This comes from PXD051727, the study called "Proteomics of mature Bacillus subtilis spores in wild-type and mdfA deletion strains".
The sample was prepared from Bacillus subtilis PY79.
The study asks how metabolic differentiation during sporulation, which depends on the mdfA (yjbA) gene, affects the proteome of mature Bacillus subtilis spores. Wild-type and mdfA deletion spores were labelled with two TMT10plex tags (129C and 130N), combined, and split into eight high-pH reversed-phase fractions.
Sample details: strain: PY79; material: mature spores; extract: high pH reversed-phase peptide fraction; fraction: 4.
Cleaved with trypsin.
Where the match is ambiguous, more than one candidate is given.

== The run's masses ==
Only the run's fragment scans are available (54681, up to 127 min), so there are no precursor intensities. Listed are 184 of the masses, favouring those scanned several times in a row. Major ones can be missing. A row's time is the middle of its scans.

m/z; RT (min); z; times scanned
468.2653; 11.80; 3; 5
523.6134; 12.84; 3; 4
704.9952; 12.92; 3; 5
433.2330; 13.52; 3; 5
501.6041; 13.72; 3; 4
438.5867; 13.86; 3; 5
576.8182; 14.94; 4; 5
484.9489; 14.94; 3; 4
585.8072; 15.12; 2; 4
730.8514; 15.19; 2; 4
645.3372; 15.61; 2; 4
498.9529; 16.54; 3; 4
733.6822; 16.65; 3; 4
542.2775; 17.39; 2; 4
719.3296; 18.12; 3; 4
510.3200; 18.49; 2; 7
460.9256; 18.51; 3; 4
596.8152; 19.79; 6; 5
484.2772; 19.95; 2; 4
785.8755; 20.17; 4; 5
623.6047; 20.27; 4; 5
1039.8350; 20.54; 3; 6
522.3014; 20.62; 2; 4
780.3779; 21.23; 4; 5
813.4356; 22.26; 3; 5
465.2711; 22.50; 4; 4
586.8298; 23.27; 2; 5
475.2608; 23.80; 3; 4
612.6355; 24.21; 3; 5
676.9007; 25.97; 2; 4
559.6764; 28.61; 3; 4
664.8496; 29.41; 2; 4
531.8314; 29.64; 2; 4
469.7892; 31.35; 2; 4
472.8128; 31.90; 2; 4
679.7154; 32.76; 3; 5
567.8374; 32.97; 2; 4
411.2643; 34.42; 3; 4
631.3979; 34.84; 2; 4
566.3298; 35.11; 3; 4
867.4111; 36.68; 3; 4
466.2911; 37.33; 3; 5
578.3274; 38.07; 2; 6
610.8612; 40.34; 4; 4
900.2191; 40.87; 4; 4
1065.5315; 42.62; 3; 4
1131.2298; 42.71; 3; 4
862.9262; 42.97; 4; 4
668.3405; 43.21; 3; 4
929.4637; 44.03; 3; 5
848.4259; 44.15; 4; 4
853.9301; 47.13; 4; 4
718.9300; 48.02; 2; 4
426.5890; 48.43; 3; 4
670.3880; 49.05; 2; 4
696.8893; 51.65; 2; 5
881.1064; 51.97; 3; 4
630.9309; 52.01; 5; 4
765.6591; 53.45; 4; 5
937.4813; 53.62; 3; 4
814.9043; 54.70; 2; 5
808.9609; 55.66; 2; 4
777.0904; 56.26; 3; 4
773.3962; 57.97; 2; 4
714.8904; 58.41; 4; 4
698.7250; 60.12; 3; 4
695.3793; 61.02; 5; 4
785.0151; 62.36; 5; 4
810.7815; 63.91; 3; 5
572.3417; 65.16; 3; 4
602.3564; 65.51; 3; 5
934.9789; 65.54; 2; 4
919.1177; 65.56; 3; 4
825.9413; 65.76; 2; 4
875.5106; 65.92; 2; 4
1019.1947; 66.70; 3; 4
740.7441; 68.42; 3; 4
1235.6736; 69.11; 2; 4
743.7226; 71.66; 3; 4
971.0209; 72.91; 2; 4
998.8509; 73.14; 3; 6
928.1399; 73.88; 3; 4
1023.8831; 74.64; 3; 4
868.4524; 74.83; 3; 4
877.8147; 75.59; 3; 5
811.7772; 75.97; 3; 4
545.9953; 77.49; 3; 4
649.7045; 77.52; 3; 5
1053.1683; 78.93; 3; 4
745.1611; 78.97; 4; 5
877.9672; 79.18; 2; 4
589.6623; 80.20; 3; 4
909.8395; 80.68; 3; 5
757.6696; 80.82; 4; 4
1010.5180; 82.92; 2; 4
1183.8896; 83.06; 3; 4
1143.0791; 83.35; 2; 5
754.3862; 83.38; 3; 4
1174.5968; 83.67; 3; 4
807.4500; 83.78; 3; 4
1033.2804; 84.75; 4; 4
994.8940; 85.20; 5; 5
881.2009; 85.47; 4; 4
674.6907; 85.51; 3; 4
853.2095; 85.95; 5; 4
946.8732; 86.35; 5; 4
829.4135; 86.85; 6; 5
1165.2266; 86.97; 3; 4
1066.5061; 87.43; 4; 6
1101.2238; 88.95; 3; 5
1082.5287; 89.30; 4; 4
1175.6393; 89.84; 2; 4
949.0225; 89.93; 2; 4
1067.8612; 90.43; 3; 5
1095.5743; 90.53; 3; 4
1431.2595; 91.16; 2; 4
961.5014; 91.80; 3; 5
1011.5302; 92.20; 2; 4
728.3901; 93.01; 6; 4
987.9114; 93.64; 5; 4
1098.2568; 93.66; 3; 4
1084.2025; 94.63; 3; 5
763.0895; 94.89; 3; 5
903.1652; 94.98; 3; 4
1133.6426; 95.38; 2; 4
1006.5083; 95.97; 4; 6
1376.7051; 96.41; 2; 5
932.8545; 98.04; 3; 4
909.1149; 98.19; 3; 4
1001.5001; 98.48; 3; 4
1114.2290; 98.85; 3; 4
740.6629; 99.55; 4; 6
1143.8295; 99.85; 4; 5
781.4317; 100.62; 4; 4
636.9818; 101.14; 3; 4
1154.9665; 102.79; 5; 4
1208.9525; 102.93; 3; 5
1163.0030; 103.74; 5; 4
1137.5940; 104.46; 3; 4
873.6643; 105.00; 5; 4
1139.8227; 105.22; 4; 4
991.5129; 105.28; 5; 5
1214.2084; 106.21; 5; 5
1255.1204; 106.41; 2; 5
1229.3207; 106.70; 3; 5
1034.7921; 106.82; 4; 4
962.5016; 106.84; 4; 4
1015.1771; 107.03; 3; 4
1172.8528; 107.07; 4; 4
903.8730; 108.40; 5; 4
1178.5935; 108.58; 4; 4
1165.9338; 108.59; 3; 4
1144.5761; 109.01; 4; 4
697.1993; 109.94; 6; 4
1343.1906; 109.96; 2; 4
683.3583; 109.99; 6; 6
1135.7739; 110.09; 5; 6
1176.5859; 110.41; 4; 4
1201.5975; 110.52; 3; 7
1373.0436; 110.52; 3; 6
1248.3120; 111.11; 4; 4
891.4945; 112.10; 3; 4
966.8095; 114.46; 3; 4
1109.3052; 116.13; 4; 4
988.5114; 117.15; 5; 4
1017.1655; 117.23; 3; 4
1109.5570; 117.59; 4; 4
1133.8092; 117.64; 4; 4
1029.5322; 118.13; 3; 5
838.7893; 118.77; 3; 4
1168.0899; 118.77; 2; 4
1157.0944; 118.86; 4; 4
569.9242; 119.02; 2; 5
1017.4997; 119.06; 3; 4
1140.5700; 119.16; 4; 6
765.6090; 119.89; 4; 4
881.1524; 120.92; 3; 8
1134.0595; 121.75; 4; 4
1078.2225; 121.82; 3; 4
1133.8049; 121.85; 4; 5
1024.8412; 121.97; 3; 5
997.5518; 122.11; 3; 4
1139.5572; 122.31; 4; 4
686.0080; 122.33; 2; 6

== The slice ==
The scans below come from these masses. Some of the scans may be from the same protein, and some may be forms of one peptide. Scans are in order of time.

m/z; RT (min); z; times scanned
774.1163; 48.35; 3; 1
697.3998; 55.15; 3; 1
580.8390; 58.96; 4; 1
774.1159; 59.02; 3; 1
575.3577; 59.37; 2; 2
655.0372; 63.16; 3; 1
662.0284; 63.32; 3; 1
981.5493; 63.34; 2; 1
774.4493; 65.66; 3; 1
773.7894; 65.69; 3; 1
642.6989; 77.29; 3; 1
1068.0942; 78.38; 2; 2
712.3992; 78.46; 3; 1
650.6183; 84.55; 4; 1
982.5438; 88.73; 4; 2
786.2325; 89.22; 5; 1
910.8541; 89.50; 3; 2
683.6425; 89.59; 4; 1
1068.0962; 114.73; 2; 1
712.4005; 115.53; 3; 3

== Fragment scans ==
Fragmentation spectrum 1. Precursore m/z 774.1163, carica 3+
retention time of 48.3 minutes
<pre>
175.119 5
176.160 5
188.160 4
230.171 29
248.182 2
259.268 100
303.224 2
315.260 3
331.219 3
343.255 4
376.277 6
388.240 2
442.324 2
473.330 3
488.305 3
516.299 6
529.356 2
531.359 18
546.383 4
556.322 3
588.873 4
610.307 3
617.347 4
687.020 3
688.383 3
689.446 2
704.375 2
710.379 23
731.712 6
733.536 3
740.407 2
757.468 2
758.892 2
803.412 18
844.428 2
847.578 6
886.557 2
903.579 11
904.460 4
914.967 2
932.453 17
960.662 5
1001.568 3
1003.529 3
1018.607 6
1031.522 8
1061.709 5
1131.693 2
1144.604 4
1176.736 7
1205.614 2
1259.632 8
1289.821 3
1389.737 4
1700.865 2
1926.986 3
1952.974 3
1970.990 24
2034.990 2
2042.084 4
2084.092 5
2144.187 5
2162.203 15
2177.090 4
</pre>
Candidates, best first:
1) [TMT6plex]-TGQTADEVLN[Deamidated]TLNK[TMT6plex]K[TMT6plex], 0.99
Fragment ions: 230.171 cleaved tag | 803.412 b6+ | 531.359 y5++ | 932.453 b7+ | 1259.632 b10+ | 1031.522 b8+ | 1176.736 y6+ | 376.277 y1+ | 516.299 b3+ | 847.578 y3+ | 1061.709 y5+ | 960.662 y4+ | 904.460 a7+ | 588.873 y6++ | 617.347 b4+ | 1144.604 b9+ | 688.383 b5+ | 1003.529 a8+ | 331.219 b1+ | 1289.821 y7+ | 488.305 a3+ | 733.536 y2+ | 388.240 b2+ | 303.224 a1+

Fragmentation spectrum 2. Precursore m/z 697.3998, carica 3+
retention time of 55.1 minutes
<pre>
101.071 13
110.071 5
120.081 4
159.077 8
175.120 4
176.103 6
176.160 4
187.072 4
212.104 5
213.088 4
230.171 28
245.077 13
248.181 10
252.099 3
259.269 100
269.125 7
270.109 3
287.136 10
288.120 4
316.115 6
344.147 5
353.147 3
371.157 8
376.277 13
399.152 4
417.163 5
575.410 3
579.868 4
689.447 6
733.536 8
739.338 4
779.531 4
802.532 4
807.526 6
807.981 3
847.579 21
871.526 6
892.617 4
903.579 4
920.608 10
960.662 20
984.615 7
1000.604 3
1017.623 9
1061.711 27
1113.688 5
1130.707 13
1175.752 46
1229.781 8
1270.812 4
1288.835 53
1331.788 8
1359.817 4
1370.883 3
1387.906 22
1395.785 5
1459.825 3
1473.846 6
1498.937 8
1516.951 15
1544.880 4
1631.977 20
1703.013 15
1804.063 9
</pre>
Relative to scan 1, this peptide measures about 230.15 Da lighter. Shared peaks include scan 1's y1+, y2+, y3+, y4+ and y5+.
Candidates, best first:
1) TGQTADEVLNTLNK[TMT6plex]K[TMT6plex], 0.99
Fragment ions: 1288.835 y7+ | 1175.752 y6+ | 230.171 cleaved tag | 1061.711 y5+ | 1387.906 y8+ | 847.579 y3+ | 1631.977 y10+ | 960.662 y4+ | 1703.013 y11+ | 1516.951 y9+ | 376.277 y1+ | 245.077 DE internal | 101.071 immonium Q | 287.136 b3+ | 1804.063 y12+ | 159.077 b2+ | 733.536 y2+ | 371.157 b4-NH3+ | 1498.937 y9-H2O+ | 269.125 b3-H2O+ | 316.115 ADE internal | 344.147 DEV internal | 417.163 TADE internal | 288.120 TAD internal | 579.868 y6-NH3++ | 187.072 AD internal | 270.109 b3-NH3+ | 807.981 y10-NH3++ | 1370.883 y8-NH3+

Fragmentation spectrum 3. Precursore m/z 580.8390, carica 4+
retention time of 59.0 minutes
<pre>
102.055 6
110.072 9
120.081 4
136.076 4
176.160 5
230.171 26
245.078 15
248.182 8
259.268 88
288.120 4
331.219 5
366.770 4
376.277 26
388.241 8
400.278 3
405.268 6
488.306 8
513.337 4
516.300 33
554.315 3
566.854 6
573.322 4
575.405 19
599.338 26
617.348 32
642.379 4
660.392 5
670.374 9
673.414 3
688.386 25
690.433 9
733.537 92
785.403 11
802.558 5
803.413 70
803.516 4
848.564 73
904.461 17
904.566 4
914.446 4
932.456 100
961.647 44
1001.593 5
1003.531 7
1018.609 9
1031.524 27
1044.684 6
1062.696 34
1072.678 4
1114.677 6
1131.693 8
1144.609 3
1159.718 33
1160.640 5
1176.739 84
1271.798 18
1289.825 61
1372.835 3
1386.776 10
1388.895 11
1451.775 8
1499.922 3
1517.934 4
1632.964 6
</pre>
The same neutral mass as scan 1, in a different charge state, but 11 min later. A modification may sit on another residue here, which would move the fragments between the two sites. The peaks in common include that scan's b6+, b7+, b8+, b9+, y1+, y2+, y6+ and y7+.
Candidates, best first:
1) [TMT6plex]-TGQTADEVLNTLN[Deamidated]K[TMT6plex]K[TMT6plex], 0.99
Fragment ions: 932.456 b7+ | 733.537 y2+ | 1176.739 y6+ | 848.564 y3+ | 803.413 b6+ | 1289.825 y7+ | 961.647 y4+ | 1062.696 y5+ | 1159.718 y6-NH3+ | 516.300 b3+ | 617.348 b4+ | 1031.524 b8+ | 376.277 y1+ | 599.338 b4-H2O+ | 230.171 cleaved tag | 688.386 b5+ | 904.461 a7+ | 245.078 DE internal | 785.403 b6-H2O+ | 1388.895 y8+ | 670.374 b5-H2O+ | 388.241 b2+ | 488.306 a3+ | 1003.531 a8+ | 102.055 immonium E | 1044.684 y5-H2O+ | 1632.964 y10+ | 331.219 b1+ | 660.392 a5+ | 914.446 b7-H2O+ | 1517.934 y9+ | 288.120 TAD internal | 1144.609 b9+ | 1499.922 y9-H2O+

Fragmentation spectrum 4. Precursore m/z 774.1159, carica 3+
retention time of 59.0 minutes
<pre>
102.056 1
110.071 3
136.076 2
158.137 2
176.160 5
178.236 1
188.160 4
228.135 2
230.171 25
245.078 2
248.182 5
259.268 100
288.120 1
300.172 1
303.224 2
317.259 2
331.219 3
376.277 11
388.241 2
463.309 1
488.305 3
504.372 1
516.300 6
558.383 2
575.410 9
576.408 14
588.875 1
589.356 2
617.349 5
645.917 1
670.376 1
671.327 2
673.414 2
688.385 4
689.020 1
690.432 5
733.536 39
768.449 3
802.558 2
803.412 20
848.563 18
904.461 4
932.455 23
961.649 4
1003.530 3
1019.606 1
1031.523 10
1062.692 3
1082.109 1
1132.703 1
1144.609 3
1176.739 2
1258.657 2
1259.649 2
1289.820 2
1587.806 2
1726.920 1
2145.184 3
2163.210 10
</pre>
Same neutral mass as scan 3, in a different charge state and at about the same time. Recurring here: scan 3's b9+, y1+, y2+, y3+, y4+, y5+, y6+ and y7+.
Candidates, best first:
1) [TMT6plex]-TGQTADEVLNTLN[Deamidated]K[TMT6plex]K[TMT6plex], 0.99
Fragment ions: 733.536 y2+ | 230.171 cleaved tag | 932.455 b7+ | 803.412 b6+ | 848.563 y3+ | 376.277 y1+ | 1031.523 b8+ | 516.300 b3+ | 617.349 b4+ | 688.385 b5+ | 961.649 y4+ | 904.461 a7+ | 1144.609 b9+ | 768.449 precursor-NH3+++ | 331.219 b1+ | 1062.692 y5+ | 1003.530 a8+ | 488.305 a3+ | 1176.739 y6+ | 388.241 b2+ | 1587.806 b13+ | 1258.657 b10+ | 228.135 LN internal | 1289.820 y7+ | 303.224 a1+ | 245.078 DE internal | 589.356 a4+ | 670.376 b5-H2O+ | 102.056 immonium E | 588.875 y6++ | 288.120 TAD internal

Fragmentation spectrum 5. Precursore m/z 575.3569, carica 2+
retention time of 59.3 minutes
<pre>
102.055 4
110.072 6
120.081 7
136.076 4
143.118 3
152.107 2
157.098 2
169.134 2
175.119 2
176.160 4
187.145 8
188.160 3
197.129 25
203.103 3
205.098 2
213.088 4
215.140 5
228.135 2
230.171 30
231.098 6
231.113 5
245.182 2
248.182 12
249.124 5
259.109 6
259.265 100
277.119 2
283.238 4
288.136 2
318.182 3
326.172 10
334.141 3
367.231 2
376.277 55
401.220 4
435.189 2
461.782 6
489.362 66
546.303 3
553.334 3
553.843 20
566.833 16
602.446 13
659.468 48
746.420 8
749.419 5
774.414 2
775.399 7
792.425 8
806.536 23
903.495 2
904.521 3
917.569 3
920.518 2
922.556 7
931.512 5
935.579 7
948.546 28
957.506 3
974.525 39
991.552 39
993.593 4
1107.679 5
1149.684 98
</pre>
Candidates, best first:
1) LTEFGIIK[TMT6plex], 0.99
Fragment ions: 489.362 y2+ | 376.277 y1+ | 659.468 y4+ | 230.171 cleaved tag | 197.129 b2-H2O+ | 806.536 y5+ | 602.446 y3+ | 326.172 b3-H2O+ | 187.145 a2+ | 120.081 immonium F | 935.579 y6+ | 215.140 b2+ | 102.055 immonium E | 334.141 EFG internal | 917.569 y6-H2O+ | 318.182 FGI internal | 435.189 TEFG internal

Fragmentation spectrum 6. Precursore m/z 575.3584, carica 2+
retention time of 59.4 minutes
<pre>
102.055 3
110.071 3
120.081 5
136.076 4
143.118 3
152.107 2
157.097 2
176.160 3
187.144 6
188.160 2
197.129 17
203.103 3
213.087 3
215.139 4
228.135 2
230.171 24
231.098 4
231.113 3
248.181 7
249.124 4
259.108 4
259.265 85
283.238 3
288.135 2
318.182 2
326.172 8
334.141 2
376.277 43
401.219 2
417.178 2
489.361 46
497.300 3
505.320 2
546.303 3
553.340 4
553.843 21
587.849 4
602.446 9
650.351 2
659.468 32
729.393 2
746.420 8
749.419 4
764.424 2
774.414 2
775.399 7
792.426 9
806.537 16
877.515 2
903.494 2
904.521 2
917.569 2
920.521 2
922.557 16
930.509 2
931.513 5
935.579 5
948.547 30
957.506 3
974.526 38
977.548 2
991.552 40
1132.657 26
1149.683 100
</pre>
Same precursor as scan 5 and at about the same time. Shared peaks include that scan's b2+, y1+, y2+, y3+, y4+, y5+ and y6+.
Candidates, best first:
1) LTEFGIIK[TMT6plex], 0.99
Fragment ions: 489.361 y2+ | 376.277 y1+ | 659.468 y4+ | 230.171 cleaved tag | 197.129 b2-H2O+ | 806.537 y5+ | 602.446 y3+ | 326.172 b3-H2O+ | 187.144 a2+ | 120.081 immonium F | 935.579 y6+ | 215.139 b2+ | 102.055 immonium E | 334.141 EFG internal | 917.569 y6-H2O+ | 318.182 FGI internal

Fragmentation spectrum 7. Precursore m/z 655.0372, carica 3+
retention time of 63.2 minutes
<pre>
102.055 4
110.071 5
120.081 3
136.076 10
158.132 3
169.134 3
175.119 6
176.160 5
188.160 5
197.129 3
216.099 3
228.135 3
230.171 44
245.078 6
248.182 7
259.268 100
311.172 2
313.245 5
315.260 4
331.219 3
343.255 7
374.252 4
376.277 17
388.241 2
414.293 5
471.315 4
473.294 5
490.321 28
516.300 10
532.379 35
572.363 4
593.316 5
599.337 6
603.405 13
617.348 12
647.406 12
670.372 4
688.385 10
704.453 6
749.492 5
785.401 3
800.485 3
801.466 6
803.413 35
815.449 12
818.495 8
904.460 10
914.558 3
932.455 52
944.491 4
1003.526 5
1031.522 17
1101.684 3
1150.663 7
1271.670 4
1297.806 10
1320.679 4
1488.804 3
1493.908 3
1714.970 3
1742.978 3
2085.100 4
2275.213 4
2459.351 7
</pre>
Candidates, best first:
1) [TMT6plex]-TGQTADEVLNTLNK[TMT6plex] selected as M+1, 0.99
Fragment ions: 932.455 b7+ | 230.171 cleaved tag | 803.413 b6+ | 490.321 y2+ | 376.277 y1+ | 1031.522 b8+ | 603.405 y3+ | 617.348 b4+ | 904.460 a7+ | 688.385 b5+ | 516.300 b3+ | 818.495 y5+ | 704.453 y4+ | 599.337 b4-H2O+ | 801.466 y5-NH3+ | 473.294 y2-NH3+ | 1003.526 a8+ | 670.372 b5-H2O+ | 102.055 immonium E | 785.401 b6-H2O+ | 331.219 b1+ | 800.485 y5-H2O+ | 914.558 y6-NH3+ | 388.241 b2+

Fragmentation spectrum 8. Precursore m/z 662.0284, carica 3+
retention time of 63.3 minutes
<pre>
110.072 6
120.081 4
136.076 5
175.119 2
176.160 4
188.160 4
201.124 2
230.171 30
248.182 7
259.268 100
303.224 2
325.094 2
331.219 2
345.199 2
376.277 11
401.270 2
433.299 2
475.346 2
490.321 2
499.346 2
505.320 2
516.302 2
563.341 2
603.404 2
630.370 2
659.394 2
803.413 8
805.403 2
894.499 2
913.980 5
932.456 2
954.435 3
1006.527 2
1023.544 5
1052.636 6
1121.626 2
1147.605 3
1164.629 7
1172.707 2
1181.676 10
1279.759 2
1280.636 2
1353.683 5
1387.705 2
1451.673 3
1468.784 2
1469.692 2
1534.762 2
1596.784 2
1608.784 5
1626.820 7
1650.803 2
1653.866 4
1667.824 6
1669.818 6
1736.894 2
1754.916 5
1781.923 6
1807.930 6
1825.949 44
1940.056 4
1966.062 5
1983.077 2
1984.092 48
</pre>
Candidates, best first: unknown

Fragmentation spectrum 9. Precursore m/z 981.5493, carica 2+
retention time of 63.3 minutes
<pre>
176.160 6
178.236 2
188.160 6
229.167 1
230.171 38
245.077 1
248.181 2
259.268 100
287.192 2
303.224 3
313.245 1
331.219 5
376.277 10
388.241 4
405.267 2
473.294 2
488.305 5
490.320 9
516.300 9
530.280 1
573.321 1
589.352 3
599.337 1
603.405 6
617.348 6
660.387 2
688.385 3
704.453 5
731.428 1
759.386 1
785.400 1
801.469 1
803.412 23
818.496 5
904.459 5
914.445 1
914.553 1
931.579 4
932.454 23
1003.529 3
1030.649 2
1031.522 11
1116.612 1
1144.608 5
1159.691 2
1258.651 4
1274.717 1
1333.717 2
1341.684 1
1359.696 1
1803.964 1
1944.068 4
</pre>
Compared with scan 4, this peptide measures about 358.24 Da lighter. The peaks in common include scan 4's b4+, b5+, b6+, b7+, b8+, b9+, b10+ and y1+. Moved by the same mass: that scan's y3+ to 490.320 (y2+ here), y4+ to 603.405 (y3+ here), y5+ to 704.453 (y4+ here), y6+ to 818.496 (y5+ here), y7+ to 931.579 (y6+ here).
Candidates, best first:
1) [TMT6plex]-TGQTADEVLNTLNK[TMT6plex], 0.99
Fragment ions: 230.171 cleaved tag | 803.412 b6+ | 932.454 b7+ | 1031.522 b8+ | 376.277 y1+ | 490.320 y2+ | 516.300 b3+ | 617.348 b4+ | 603.405 y3+ | 331.219 b1+ | 818.496 y5+ | 1144.608 b9+ | 488.305 a3+ | 904.459 a7+ | 704.453 y4+ | 1258.651 b10+ | 931.579 y6+ | 388.241 b2+ | 303.224 a1+ | 688.385 b5+ | 1003.529 a8+ | 589.352 a4+ | 1159.691 y8+ | 473.294 y2-NH3+ | 1030.649 y7+ | 660.387 a5+ | 914.445 b7-H2O+ | 1341.684 b11-H2O+ | 785.400 b6-H2O+ | 1274.717 y9+ | 1116.612 a9+ | 245.077 DE internal | 599.337 b4-H2O+ | 801.469 y5-NH3+ | 1359.696 b11+ | 914.553 y6-NH3+

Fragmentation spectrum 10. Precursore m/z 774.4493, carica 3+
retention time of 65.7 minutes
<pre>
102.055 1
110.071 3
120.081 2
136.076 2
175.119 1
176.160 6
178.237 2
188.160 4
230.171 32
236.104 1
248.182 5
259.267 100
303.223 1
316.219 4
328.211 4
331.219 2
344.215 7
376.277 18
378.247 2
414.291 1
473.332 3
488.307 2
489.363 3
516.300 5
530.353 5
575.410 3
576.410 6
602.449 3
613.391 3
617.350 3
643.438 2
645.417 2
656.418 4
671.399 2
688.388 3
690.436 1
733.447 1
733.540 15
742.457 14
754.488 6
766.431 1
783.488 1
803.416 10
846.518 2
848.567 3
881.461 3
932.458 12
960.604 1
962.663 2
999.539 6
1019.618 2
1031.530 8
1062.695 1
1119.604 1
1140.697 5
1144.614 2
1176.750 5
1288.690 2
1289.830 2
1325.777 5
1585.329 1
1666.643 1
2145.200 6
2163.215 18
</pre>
Candidates, best first:
1) [TMT6plex]-TGQTADEVLNTLN[Deamidated]K[TMT6plex]K[TMT6plex] selected as M+1, 0.90
Fragment ions: 230.171 cleaved tag | 376.277 y1+ | 733.540 y2+ | 932.458 b7+ | 803.416 b6+ | 1031.530 b8+ | 516.300 b3+ | 1176.750 y6+ | 617.350 b4+ | 848.567 y3+ | 688.388 b5+ | 1289.830 y7+ | 331.219 b1+ | 1144.614 b9+ | 488.307 a3+ | 645.417 y7++ | 1062.695 y5+ | 102.055 immonium E | 303.223 a1+

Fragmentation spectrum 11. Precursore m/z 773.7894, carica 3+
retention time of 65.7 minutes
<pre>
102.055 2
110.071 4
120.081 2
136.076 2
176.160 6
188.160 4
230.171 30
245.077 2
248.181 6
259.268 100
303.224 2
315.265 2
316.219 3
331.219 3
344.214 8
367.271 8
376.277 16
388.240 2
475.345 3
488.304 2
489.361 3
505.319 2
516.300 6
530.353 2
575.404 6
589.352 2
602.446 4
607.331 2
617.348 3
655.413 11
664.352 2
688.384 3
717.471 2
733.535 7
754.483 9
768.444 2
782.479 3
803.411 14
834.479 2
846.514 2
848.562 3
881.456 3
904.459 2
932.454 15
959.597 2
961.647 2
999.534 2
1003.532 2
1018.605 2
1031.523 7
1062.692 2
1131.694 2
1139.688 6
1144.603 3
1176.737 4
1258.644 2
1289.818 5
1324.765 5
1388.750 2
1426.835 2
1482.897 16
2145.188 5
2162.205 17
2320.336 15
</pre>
Compared with scan 2, this peptide measures about 229.17 Da heavier. Shared peaks include scan 2's y1+ and y2+. Shifted by that mass: that scan's b2+ to 388.240, b3+ to 516.300.
Candidates, best first:
1) [TMT6plex]-TGQTADEVLNTLNK[TMT6plex]K[TMT6plex], 0.99
Fragment ions: 230.171 cleaved tag | 376.277 y1+ | 932.454 b7+ | 803.411 b6+ | 367.271 y2++ | 733.535 y2+ | 1031.523 b8+ | 516.300 b3+ | 617.348 b4+ | 1144.603 b9+ | 331.219 b1+ | 688.384 b5+ | 488.304 a3+ | 904.459 a7+ | 589.352 a4+ | 303.224 a1+ | 102.055 immonium E | 388.240 b2+ | 1003.532 a8+ | 1258.644 b10+
Another precursor seems to contribute: [TMT6plex]-NPM[Oxidation]IEDILK[TMT6plex] (2+, m/z 773.95): 489.361 y2+ | 602.446 y3+ | 717.471 y4+ | 846.514 y5+ | 959.597 y6+

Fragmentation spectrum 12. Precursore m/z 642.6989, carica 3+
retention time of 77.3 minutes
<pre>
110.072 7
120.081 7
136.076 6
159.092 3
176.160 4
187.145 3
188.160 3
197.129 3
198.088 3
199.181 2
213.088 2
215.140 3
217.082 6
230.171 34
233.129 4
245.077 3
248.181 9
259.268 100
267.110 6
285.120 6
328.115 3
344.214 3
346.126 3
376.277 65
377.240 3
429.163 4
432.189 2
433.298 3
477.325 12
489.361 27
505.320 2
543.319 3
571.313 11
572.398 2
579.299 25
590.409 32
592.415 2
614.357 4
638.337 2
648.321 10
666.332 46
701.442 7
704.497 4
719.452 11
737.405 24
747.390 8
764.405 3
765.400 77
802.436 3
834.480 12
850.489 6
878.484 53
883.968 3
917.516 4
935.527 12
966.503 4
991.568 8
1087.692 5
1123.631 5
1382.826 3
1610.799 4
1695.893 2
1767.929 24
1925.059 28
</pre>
Candidates, best first:
1) [TMT6plex]-FSDSVLLTDETIK[TMT6plex], 0.99
Fragment ions: 765.400 b5+ | 376.277 y1+ | 878.484 b6+ | 666.332 b4+ | 230.171 cleaved tag | 590.409 y3+ | 489.361 y2+ | 579.299 b3+ | 737.405 a5+ | 834.480 y5+ | 935.527 y6+ | 719.452 y4+ | 648.321 b4-H2O+ | 991.568 b7+ | 747.390 b5-H2O+ | 120.081 immonium F | 701.442 y4-H2O+ | 850.489 a6+ | 217.082 TD internal | 917.516 y6-H2O+ | 215.140 LT internal | 377.240 b1+ | 197.129 LT-H2O internal | 346.126 TDE internal | 245.077 DE internal | 187.145 LT-CO internal | 328.115 TDE-H2O internal | 638.337 a4+ | 572.398 y3-H2O+

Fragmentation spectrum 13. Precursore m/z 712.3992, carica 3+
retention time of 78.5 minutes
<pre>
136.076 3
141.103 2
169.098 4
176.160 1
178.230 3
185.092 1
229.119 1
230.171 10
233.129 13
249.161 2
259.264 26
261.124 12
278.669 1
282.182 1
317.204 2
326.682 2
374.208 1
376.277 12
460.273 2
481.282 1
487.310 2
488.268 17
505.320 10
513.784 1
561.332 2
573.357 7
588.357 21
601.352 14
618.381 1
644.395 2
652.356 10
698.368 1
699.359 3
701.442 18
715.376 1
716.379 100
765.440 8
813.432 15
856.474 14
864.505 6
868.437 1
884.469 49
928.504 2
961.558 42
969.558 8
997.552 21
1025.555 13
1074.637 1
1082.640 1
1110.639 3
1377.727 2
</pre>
Candidates, best first:
1) [TMT6plex]-SGNIDPALIPYIM[Oxidation]EK[TMT6plex], 0.99
Fragment ions: 716.379 b5+ | 884.469 b7+ | 961.558 y6-CH4SO+ | 588.357 y3-CH4SO+ | 997.552 b8+ | 701.442 y4-CH4SO+ | 488.268 b3+ | 813.432 b6+ | 856.474 a7+ | 601.352 b4+ | 233.129 PY-CO internal | 1025.555 y6+ | 261.124 PY internal | 376.277 y1+ | 505.320 y2+ | 652.356 y3+ | 230.171 cleaved tag | 969.558 a8+ | 765.440 y4+ | 573.357 a4+ | 864.505 y5-CH4SO+ | 169.098 PA internal | 699.359 b5-NH3+ | 136.076 immonium Y | 1110.639 b9+ | 928.504 y5+ | 460.273 a3+ | 141.103 PA-CO internal | 326.682 y3++ | 317.204 b1+ | 487.310 y2-H2O+ | 374.208 IPY internal | 698.368 b5-H2O+ | 229.119 ID internal | 1082.640 a9+ | 1074.637 y7-CH4SO+ | 282.182 PAL internal

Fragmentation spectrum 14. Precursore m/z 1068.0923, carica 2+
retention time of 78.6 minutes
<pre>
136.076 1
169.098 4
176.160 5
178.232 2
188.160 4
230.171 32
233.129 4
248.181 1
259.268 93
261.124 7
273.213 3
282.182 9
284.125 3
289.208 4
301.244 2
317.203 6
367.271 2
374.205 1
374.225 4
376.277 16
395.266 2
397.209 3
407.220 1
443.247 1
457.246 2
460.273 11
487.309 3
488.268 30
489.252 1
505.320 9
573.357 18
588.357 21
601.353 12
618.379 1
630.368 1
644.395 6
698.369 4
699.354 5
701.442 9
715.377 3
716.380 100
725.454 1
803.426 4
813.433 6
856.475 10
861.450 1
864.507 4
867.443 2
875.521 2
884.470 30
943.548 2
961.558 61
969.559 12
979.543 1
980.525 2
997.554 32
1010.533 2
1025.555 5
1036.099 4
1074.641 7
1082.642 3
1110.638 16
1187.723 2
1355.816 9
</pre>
Same neutral mass as scan 13, in a different charge state and at about the same time. Shared peaks include scan 13's b5+, b6+, b7+, b8+, b9+, y1+, y2+ and y6+.
Candidates, best first:
1) [TMT6plex]-SGNIDPALIPYIM[Oxidation]EK[TMT6plex], 0.99
Fragment ions: 716.380 b5+ | 961.558 y6-CH4SO+ | 997.554 b8+ | 230.171 cleaved tag | 884.470 b7+ | 488.268 b3+ | 588.357 y3-CH4SO+ | 573.357 a4+ | 376.277 y1+ | 1110.638 b9+ | 601.353 b4+ | 969.559 a8+ | 460.273 a3+ | 856.475 a7+ | 505.320 y2+ | 282.182 PAL internal | 701.442 y4-CH4SO+ | 1355.816 y10-CH4SO+ | 261.124 PY internal | 1074.641 y7-CH4SO+ | 317.203 b1+ | 813.433 b6+ | 1025.555 y6+ | 699.354 b5-NH3+ | 233.129 PY-CO internal | 374.225 b2+ | 169.098 PA internal | 1036.099 precursor-CH4SO++ | 698.369 b5-H2O+ | 864.507 y5-CH4SO+ | 289.208 a1+ | 284.125 DPA internal | 397.209 IDPA internal | 1082.642 a9+ | 487.309 y2-H2O+ | 1187.723 y8-CH4SO+ | 395.266 PALI internal | 867.443 b7-NH3+ | 980.525 b8-NH3+ | 136.076 immonium Y | 979.543 b8-H2O+

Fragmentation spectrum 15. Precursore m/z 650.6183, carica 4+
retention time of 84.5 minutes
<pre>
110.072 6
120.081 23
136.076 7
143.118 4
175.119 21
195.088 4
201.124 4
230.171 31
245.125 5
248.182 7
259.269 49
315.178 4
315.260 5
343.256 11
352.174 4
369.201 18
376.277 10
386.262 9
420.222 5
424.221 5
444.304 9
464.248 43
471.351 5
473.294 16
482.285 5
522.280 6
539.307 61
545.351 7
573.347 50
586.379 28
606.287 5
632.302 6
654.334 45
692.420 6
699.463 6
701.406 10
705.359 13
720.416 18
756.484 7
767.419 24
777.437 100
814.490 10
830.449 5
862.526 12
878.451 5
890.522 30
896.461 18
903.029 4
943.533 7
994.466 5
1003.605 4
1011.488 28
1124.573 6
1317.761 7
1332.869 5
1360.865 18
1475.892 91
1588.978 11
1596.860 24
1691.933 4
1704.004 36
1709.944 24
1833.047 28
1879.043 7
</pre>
Candidates, best first:
1) [TMT6plex]-LTEFGIIK[TMT6plex]DLN[Deamidated]EIDGIGHR, 0.99
Fragment ions: 777.437 b5+ | 1475.892 b9+ | 539.307 y5+ | 573.347 b3+ | 654.334 y6+ | 1704.004 b11+ | 230.171 cleaved tag | 890.522 b6+ | 1011.488 y9+ | 586.379 IK[TMT6plex]D internal | 1833.047 b12+ | 1709.944 y13+ | 767.419 y7+ | 1596.860 y12+ | 120.081 immonium F | 175.119 y1+ | 720.416 b4+ | 896.461 y8+ | 369.201 y3+ | 1360.865 b8+ | 473.294 K[TMT6plex]D internal | 862.526 a6+ | 1588.978 b10+ | 343.256 b1+ | 701.406 K[TMT6plex]DLN[Deamidated] internal | 444.304 b2+ | 545.351 a3+ | 692.420 a4+ | 1124.573 y10+ | 110.072 immonium H | 522.280 y5-NH3+ | 699.463 IIK[TMT6plex]D internal | 878.451 y8-H2O+ | 994.466 y9-NH3+ | 482.285 y4+ | 1332.869 a8+ | 315.260 a1+ | 471.351 IK[TMT6plex] internal | 352.174 y3-NH3+ | 1003.605 b7+ | 1691.933 y13-H2O+ | 195.088 GH internal

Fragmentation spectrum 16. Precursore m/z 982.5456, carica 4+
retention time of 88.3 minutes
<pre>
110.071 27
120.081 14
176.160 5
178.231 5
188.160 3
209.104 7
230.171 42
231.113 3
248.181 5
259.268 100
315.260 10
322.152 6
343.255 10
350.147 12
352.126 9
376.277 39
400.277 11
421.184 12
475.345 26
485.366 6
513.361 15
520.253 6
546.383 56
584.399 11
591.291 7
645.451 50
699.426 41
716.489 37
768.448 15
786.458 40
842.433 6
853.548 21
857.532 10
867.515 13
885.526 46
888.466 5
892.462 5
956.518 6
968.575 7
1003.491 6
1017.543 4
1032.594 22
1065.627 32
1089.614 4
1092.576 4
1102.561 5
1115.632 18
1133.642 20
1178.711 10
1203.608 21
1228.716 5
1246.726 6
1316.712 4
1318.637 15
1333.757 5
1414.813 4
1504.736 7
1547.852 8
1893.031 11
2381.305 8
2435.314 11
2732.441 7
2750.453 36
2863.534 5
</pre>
Candidates, best first:
1) [TMT6plex]-IGIADSVFTISVNGEK[TMT6plex]NTEVTDIPDHAVAVK[TMT6plex], 0.99
Fragment ions: 546.383 y3+ | 645.451 y4+ | 885.526 b7+ | 230.171 cleaved tag | 699.426 b5+ | 786.458 b6+ | 376.277 y1+ | 716.489 y5+ | 1065.627 y8+ | 110.071 immonium H | 475.345 y2+ | 1032.594 b8+ | 853.548 y6+ | 1133.642 b9+ | 1115.632 b9-H2O+ | 768.448 b6-H2O+ | 513.361 b3+ | 120.081 immonium F | 867.515 b7-H2O+ | 421.184 PDHA internal | 350.147 PDH internal | 584.399 b4+ | 400.277 b2+ | 343.255 b1+ | 1178.711 y9+ | 315.260 a1+ | 857.532 a7+ | 2381.305 y18+ | 591.291 PDHAVA internal | 209.104 HA internal | 968.575 y7+ | 2732.441 b22-NH3+ | 1246.726 b10+ | 485.366 a3+ | 520.253 PDHAV internal | 1333.757 b11+ | 1228.716 b10-H2O+ | 1089.614 y16-NH3++ | 1414.813 b12-H2O+

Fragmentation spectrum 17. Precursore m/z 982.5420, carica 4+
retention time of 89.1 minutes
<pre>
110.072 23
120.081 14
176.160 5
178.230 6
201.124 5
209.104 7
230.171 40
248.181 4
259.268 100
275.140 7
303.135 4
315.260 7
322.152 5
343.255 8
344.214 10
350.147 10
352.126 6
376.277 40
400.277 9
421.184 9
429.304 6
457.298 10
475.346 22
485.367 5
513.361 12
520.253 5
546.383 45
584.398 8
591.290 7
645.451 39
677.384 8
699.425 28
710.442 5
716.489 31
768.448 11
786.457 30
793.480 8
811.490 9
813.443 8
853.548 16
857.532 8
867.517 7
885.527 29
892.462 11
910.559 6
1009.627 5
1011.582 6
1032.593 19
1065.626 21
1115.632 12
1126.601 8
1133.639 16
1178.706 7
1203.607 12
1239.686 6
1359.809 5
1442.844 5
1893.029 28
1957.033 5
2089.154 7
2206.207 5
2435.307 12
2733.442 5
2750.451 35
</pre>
The same precursor as scan 16. Shared peaks include scan 16's y1+, y2+, y3+, y4+, y5+, y6+, y8+ and y9+.
Candidates, best first:
1) [TMT6plex]-IGIADSVFTISVNGEK[TMT6plex]NTEVTDIPDHAVAVK[TMT6plex], 0.90
Fragment ions: 546.383 y3+ | 230.171 cleaved tag | 376.277 y1+ | 645.451 y4+ | 716.489 y5+ | 786.457 b6+ | 885.527 b7+ | 699.425 b5+ | 110.072 immonium H | 475.346 y2+ | 1065.626 y8+ | 1032.593 b8+ | 853.548 y6+ | 1133.639 b9+ | 120.081 immonium F | 513.361 b3+ | 1115.632 b9-H2O+ | 768.448 b6-H2O+ | 350.147 PDH internal | 400.277 b2+ | 421.184 PDHA internal | 584.398 b4+ | 343.255 b1+ | 857.532 a7+ | 867.517 b7-H2O+ | 315.260 a1+ | 1178.706 y9+ | 209.104 HA internal | 591.290 PDHAVA internal | 520.253 PDHAV internal | 485.367 a3+ | 201.124 IS internal

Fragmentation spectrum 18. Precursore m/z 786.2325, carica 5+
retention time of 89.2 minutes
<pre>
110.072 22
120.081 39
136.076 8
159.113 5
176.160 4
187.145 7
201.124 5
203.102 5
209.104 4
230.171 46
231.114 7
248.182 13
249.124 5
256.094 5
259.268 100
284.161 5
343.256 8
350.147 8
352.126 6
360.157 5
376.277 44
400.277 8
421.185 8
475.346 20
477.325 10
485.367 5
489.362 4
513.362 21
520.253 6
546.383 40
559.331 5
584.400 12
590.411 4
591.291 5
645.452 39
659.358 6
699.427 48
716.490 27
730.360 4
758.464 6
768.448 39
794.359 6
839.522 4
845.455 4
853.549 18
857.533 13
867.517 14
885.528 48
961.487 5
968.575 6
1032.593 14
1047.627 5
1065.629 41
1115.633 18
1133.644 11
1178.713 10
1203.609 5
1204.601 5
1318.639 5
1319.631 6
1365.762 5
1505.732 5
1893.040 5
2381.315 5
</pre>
The same neutral mass as scan 17, at another charge and at about the same time. Recurring here: that scan's y1+, y2+, y3+, y4+, y5+, y6+, y8+ and y9+.
Candidates, best first:
1) [TMT6plex]-IGIADSVFTISVNGEK[TMT6plex]NTEVTDIPDHAVAVK[TMT6plex], 0.90
Fragment ions: 699.427 b5+ | 885.528 b7+ | 230.171 cleaved tag | 376.277 y1+ | 1065.629 y8+ | 546.383 y3+ | 120.081 immonium F | 768.448 b6-H2O+ | 645.452 y4+ | 716.490 y5+ | 110.072 immonium H | 513.362 b3+ | 475.346 y2+ | 1115.633 b9-H2O+ | 853.549 y6+ | 867.517 b7-H2O+ | 1032.593 b8+ | 857.533 a7+ | 584.400 b4+ | 1133.644 b9+ | 1178.713 y9+ | 350.147 PDH internal | 343.256 b1+ | 400.277 b2+ | 421.185 PDHA internal | 231.114 FT-H2O internal | 520.253 PDHAV internal | 968.575 y7+ | 2381.315 y18+ | 201.124 IS internal | 591.291 PDHAVA internal | 249.124 FT internal | 1047.627 y8-H2O+ | 485.367 a3+ | 209.104 HA internal

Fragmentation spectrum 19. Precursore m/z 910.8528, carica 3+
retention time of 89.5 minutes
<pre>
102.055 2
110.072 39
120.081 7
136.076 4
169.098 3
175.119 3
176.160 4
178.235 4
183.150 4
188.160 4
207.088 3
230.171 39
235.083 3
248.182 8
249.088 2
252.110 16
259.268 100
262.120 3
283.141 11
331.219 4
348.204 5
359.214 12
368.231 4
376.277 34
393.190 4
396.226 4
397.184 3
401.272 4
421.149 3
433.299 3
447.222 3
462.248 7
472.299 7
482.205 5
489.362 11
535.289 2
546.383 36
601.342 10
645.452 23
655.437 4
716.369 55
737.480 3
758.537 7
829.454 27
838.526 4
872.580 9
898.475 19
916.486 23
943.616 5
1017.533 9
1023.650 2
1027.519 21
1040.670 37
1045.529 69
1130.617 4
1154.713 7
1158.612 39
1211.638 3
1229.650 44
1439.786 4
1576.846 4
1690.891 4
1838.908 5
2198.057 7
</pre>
Candidates, best first:
1) [TMT6plex]-EIEDISELAPLHNPANIVGIK[TMT6plex], 0.99
Fragment ions: 1045.529 b7+ | 716.369 b4+ | 1229.650 b9+ | 110.072 immonium H | 230.171 cleaved tag | 1158.612 b8+ | 1040.670 y8+ | 546.383 y3+ | 376.277 y1+ | 829.454 b5+ | 645.452 y4+ | 916.486 b6+ | 1027.519 b7-H2O+ | 898.475 b6-H2O+ | 252.110 HN internal | 359.214 b1+ | 489.362 y2+ | 283.141 NPA internal | 601.342 b3+ | 1017.533 a7+ | 872.580 y6+ | 472.299 b2+ | 758.537 y5+ | 462.248 PLHN internal | 1154.713 y9+ | 943.616 y7+ | 348.204 PLH internal | 396.226 PANI internal | 1690.891 b13+ | 331.219 a1+ | 1576.846 b12+ | 1439.786 b11+ | 1130.617 a8+ | 397.184 NPAN internal | 1211.638 b9-H2O+ | 169.098 AP internal | 1023.650 y8-NH3+ | 102.055 immonium E

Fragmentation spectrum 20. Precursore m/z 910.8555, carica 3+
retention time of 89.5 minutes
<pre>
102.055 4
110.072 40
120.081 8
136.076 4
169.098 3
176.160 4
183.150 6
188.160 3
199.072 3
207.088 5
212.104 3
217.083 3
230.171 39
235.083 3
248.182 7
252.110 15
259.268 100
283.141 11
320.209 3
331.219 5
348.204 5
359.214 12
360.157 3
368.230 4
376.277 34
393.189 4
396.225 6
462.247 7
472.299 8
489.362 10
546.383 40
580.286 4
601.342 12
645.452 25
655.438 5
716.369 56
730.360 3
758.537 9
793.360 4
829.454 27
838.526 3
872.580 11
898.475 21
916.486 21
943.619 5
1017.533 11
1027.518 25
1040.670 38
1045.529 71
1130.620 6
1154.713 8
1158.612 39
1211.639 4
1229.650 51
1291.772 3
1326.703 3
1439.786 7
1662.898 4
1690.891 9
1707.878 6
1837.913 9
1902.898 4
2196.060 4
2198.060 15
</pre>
Same precursor as scan 19 and at about the same time. Shared peaks include scan 19's y2+, y3+, y4+, y5+, y6+, y7+, y8+ and y9+.
Candidates, best first:
1) [TMT6plex]-EIEDISELAPLHNPANIVGIK[TMT6plex], 0.99
Fragment ions: 1045.529 b7+ | 716.369 b4+ | 1229.650 b9+ | 110.072 immonium H | 546.383 y3+ | 230.171 cleaved tag | 1158.612 b8+ | 1040.670 y8+ | 376.277 y1+ | 829.454 b5+ | 645.452 y4+ | 1027.518 b7-H2O+ | 898.475 b6-H2O+ | 916.486 b6+ | 252.110 HN internal | 601.342 b3+ | 359.214 b1+ | 283.141 NPA internal | 872.580 y6+ | 1017.533 a7+ | 489.362 y2+ | 758.537 y5+ | 1690.891 b13+ | 1154.713 y9+ | 472.299 b2+ | 1439.786 b11+ | 462.247 PLHN internal | 396.225 PANI internal | 1130.620 a8+ | 943.619 y7+ | 331.219 a1+ | 348.204 PLH internal | 1211.639 b9-H2O+ | 102.055 immonium E | 1662.898 a13+ | 1291.772 y10+ | 169.098 AP internal | 1326.703 b10+ | 217.083 SE internal | 199.072 SE-H2O internal | 212.104 NP internal

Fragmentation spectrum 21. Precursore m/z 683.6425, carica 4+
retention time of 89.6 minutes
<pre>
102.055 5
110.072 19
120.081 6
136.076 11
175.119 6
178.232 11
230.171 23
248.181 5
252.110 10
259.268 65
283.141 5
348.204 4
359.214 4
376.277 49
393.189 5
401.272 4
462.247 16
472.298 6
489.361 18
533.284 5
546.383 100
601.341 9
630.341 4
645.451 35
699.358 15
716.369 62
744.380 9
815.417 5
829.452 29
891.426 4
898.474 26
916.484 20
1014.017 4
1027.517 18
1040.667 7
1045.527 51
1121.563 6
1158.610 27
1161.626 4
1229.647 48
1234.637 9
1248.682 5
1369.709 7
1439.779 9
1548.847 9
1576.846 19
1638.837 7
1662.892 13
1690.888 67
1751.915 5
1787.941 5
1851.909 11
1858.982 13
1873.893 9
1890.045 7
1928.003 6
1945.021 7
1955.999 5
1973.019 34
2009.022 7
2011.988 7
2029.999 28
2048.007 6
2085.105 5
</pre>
Candidates, best first:
1) [TMT6plex]-EIEDISELAPLHNPANIVGIK[TMT6plex] selected as M+1, 0.98
Fragment ions: 546.383 y3+ | 1690.888 b13+ | 716.369 b4+ | 1045.527 b7+ | 376.277 y1+ | 1229.647 b9+ | 645.451 y4+ | 1973.019 b16+ | 829.452 b5+ | 1158.610 b8+ | 898.474 b6-H2O+ | 230.171 cleaved tag | 916.484 b6+ | 1576.846 b12+ | 110.072 immonium H | 489.361 y2+ | 1027.517 b7-H2O+ | 462.247 PLHN internal | 1662.892 a13+ | 1858.982 b15+ | 252.110 HN internal | 1548.847 a12+ | 1439.779 b11+ | 601.341 b3+ | 1945.021 a16+ | 1040.667 y8+ | 472.298 b2+ | 1955.999 b16-NH3+ | 102.055 immonium E | 283.141 NPA internal | 1787.941 b14+ | 359.214 b1+ | 348.204 PLH internal | 630.341 PLHNPA internal

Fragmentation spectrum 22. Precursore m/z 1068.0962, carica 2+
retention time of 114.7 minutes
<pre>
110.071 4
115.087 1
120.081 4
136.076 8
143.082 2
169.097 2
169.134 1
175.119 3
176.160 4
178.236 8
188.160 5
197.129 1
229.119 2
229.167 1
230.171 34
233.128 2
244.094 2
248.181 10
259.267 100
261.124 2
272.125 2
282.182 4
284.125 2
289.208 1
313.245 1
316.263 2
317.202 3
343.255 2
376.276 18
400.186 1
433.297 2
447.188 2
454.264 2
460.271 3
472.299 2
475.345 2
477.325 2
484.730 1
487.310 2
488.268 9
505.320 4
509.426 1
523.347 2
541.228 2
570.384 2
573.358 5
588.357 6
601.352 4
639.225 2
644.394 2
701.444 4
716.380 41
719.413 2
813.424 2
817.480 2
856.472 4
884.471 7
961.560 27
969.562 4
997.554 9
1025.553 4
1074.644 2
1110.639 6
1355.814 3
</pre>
The same neutral mass as scan 13, in a different charge state, but 36 min later. The peaks in common include scan 13's b4+, b5+, b7+, b8+, b9+, y1+, y2+ and y6+.
Candidates, best first:
1) [TMT6plex]-SGNIDPALIPYIM[Oxidation]EK[TMT6plex], 0.99
Fragment ions: 716.380 b5+ | 230.171 cleaved tag | 961.560 y6-CH4SO+ | 376.276 y1+ | 488.268 b3+ | 997.554 b8+ | 136.076 immonium Y | 884.471 b7+ | 588.357 y3-CH4SO+ | 1110.639 b9+ | 573.358 a4+ | 856.472 a7+ | 701.444 y4-CH4SO+ | 601.352 b4+ | 1025.553 y6+ | 969.562 a8+ | 505.320 y2+ | 282.182 PAL internal | 1355.814 y10-CH4SO+ | 317.202 b1+ | 460.271 a3+ | 487.310 y2-H2O+ | 1074.644 y7-CH4SO+ | 284.125 DPA internal | 400.186 GNID internal | 289.208 a1+

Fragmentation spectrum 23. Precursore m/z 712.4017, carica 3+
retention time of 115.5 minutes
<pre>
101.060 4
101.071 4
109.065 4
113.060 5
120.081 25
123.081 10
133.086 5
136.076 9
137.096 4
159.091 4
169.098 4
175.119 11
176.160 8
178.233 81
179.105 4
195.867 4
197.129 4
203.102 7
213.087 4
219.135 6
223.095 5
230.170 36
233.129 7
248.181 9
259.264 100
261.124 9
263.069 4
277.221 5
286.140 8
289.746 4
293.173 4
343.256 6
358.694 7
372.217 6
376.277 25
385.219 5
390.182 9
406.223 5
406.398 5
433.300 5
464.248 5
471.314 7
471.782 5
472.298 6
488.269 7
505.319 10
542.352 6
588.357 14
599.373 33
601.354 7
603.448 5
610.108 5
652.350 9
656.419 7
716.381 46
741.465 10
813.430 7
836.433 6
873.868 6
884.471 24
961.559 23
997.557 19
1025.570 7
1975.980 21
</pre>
The same neutral mass as scan 22, in a different charge state. The peaks in common include scan 22's b3+, b4+, b5+, b7+, b8+, y1+ and y2+.
Candidates, best first:
1) [TMT6plex]-SGNIDPALIPYIM[Oxidation]EK[TMT6plex], 0.99
Fragment ions: 716.381 b5+ | 230.170 cleaved tag | 376.277 y1+ | 884.471 b7+ | 961.559 y6-CH4SO+ | 997.557 b8+ | 588.357 y3-CH4SO+ | 505.319 y2+ | 652.350 y3+ | 136.076 immonium Y | 813.430 b6+ | 601.354 b4+ | 488.269 b3+

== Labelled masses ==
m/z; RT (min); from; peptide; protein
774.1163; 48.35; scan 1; [TMT6plex]-TGQTADEVLN[Deamidated]TLNK[TMT6plex]K[TMT6plex]; ackA
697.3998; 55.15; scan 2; TGQTADEVLNTLNK[TMT6plex]K[TMT6plex]; ackA
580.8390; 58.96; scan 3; [TMT6plex]-TGQTADEVLNTLN[Deamidated]K[TMT6plex]K[TMT6plex]; ackA
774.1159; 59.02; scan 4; [TMT6plex]-TGQTADEVLNTLN[Deamidated]K[TMT6plex]K[TMT6plex]; ackA
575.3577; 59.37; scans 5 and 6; LTEFGIIK[TMT6plex]; ackA
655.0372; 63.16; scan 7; [TMT6plex]-TGQTADEVLNTLNK[TMT6plex] selected as M+1; ackA
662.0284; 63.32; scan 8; not assigned; -
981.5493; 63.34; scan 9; [TMT6plex]-TGQTADEVLNTLNK[TMT6plex]; ackA
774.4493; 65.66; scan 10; [TMT6plex]-TGQTADEVLNTLN[Deamidated]K[TMT6plex]K[TMT6plex] selected as M+1; ackA
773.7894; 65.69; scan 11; [TMT6plex]-TGQTADEVLNTLNK[TMT6plex]K[TMT6plex]; ackA
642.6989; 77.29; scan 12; [TMT6plex]-FSDSVLLTDETIK[TMT6plex]; ackA
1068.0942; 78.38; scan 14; [TMT6plex]-SGNIDPALIPYIM[Oxidation]EK[TMT6plex]; ackA
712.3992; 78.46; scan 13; [TMT6plex]-SGNIDPALIPYIM[Oxidation]EK[TMT6plex]; ackA
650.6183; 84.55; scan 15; [TMT6plex]-LTEFGIIK[TMT6plex]DLN[Deamidated]EIDGIGHR; ackA
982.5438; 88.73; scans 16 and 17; [TMT6plex]-IGIADSVFTISVNGEK[TMT6plex]NTEVTDIPDHAVAVK[TMT6plex]; ackA
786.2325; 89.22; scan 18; [TMT6plex]-IGIADSVFTISVNGEK[TMT6plex]NTEVTDIPDHAVAVK[TMT6plex]; ackA
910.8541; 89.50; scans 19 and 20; [TMT6plex]-EIEDISELAPLHNPANIVGIK[TMT6plex]; ackA
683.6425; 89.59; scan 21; [TMT6plex]-EIEDISELAPLHNPANIVGIK[TMT6plex] selected as M+1; ackA
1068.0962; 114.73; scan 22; [TMT6plex]-SGNIDPALIPYIM[Oxidation]EK[TMT6plex]; ackA
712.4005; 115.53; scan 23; [TMT6plex]-SGNIDPALIPYIM[Oxidation]EK[TMT6plex]; ackA

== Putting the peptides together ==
- Scans 1, 2, 3, 4, 5, 6, 7, 9, 10, 11, 12, 13, 14, 15, 16, 17, 18, 19, 20, 21, 22 and 23: 8 peptides of Acetate kinase (ackA, P37877). These scans cover residues 35-65, 71-89, 97-130 and 240-269 of its 395 residues.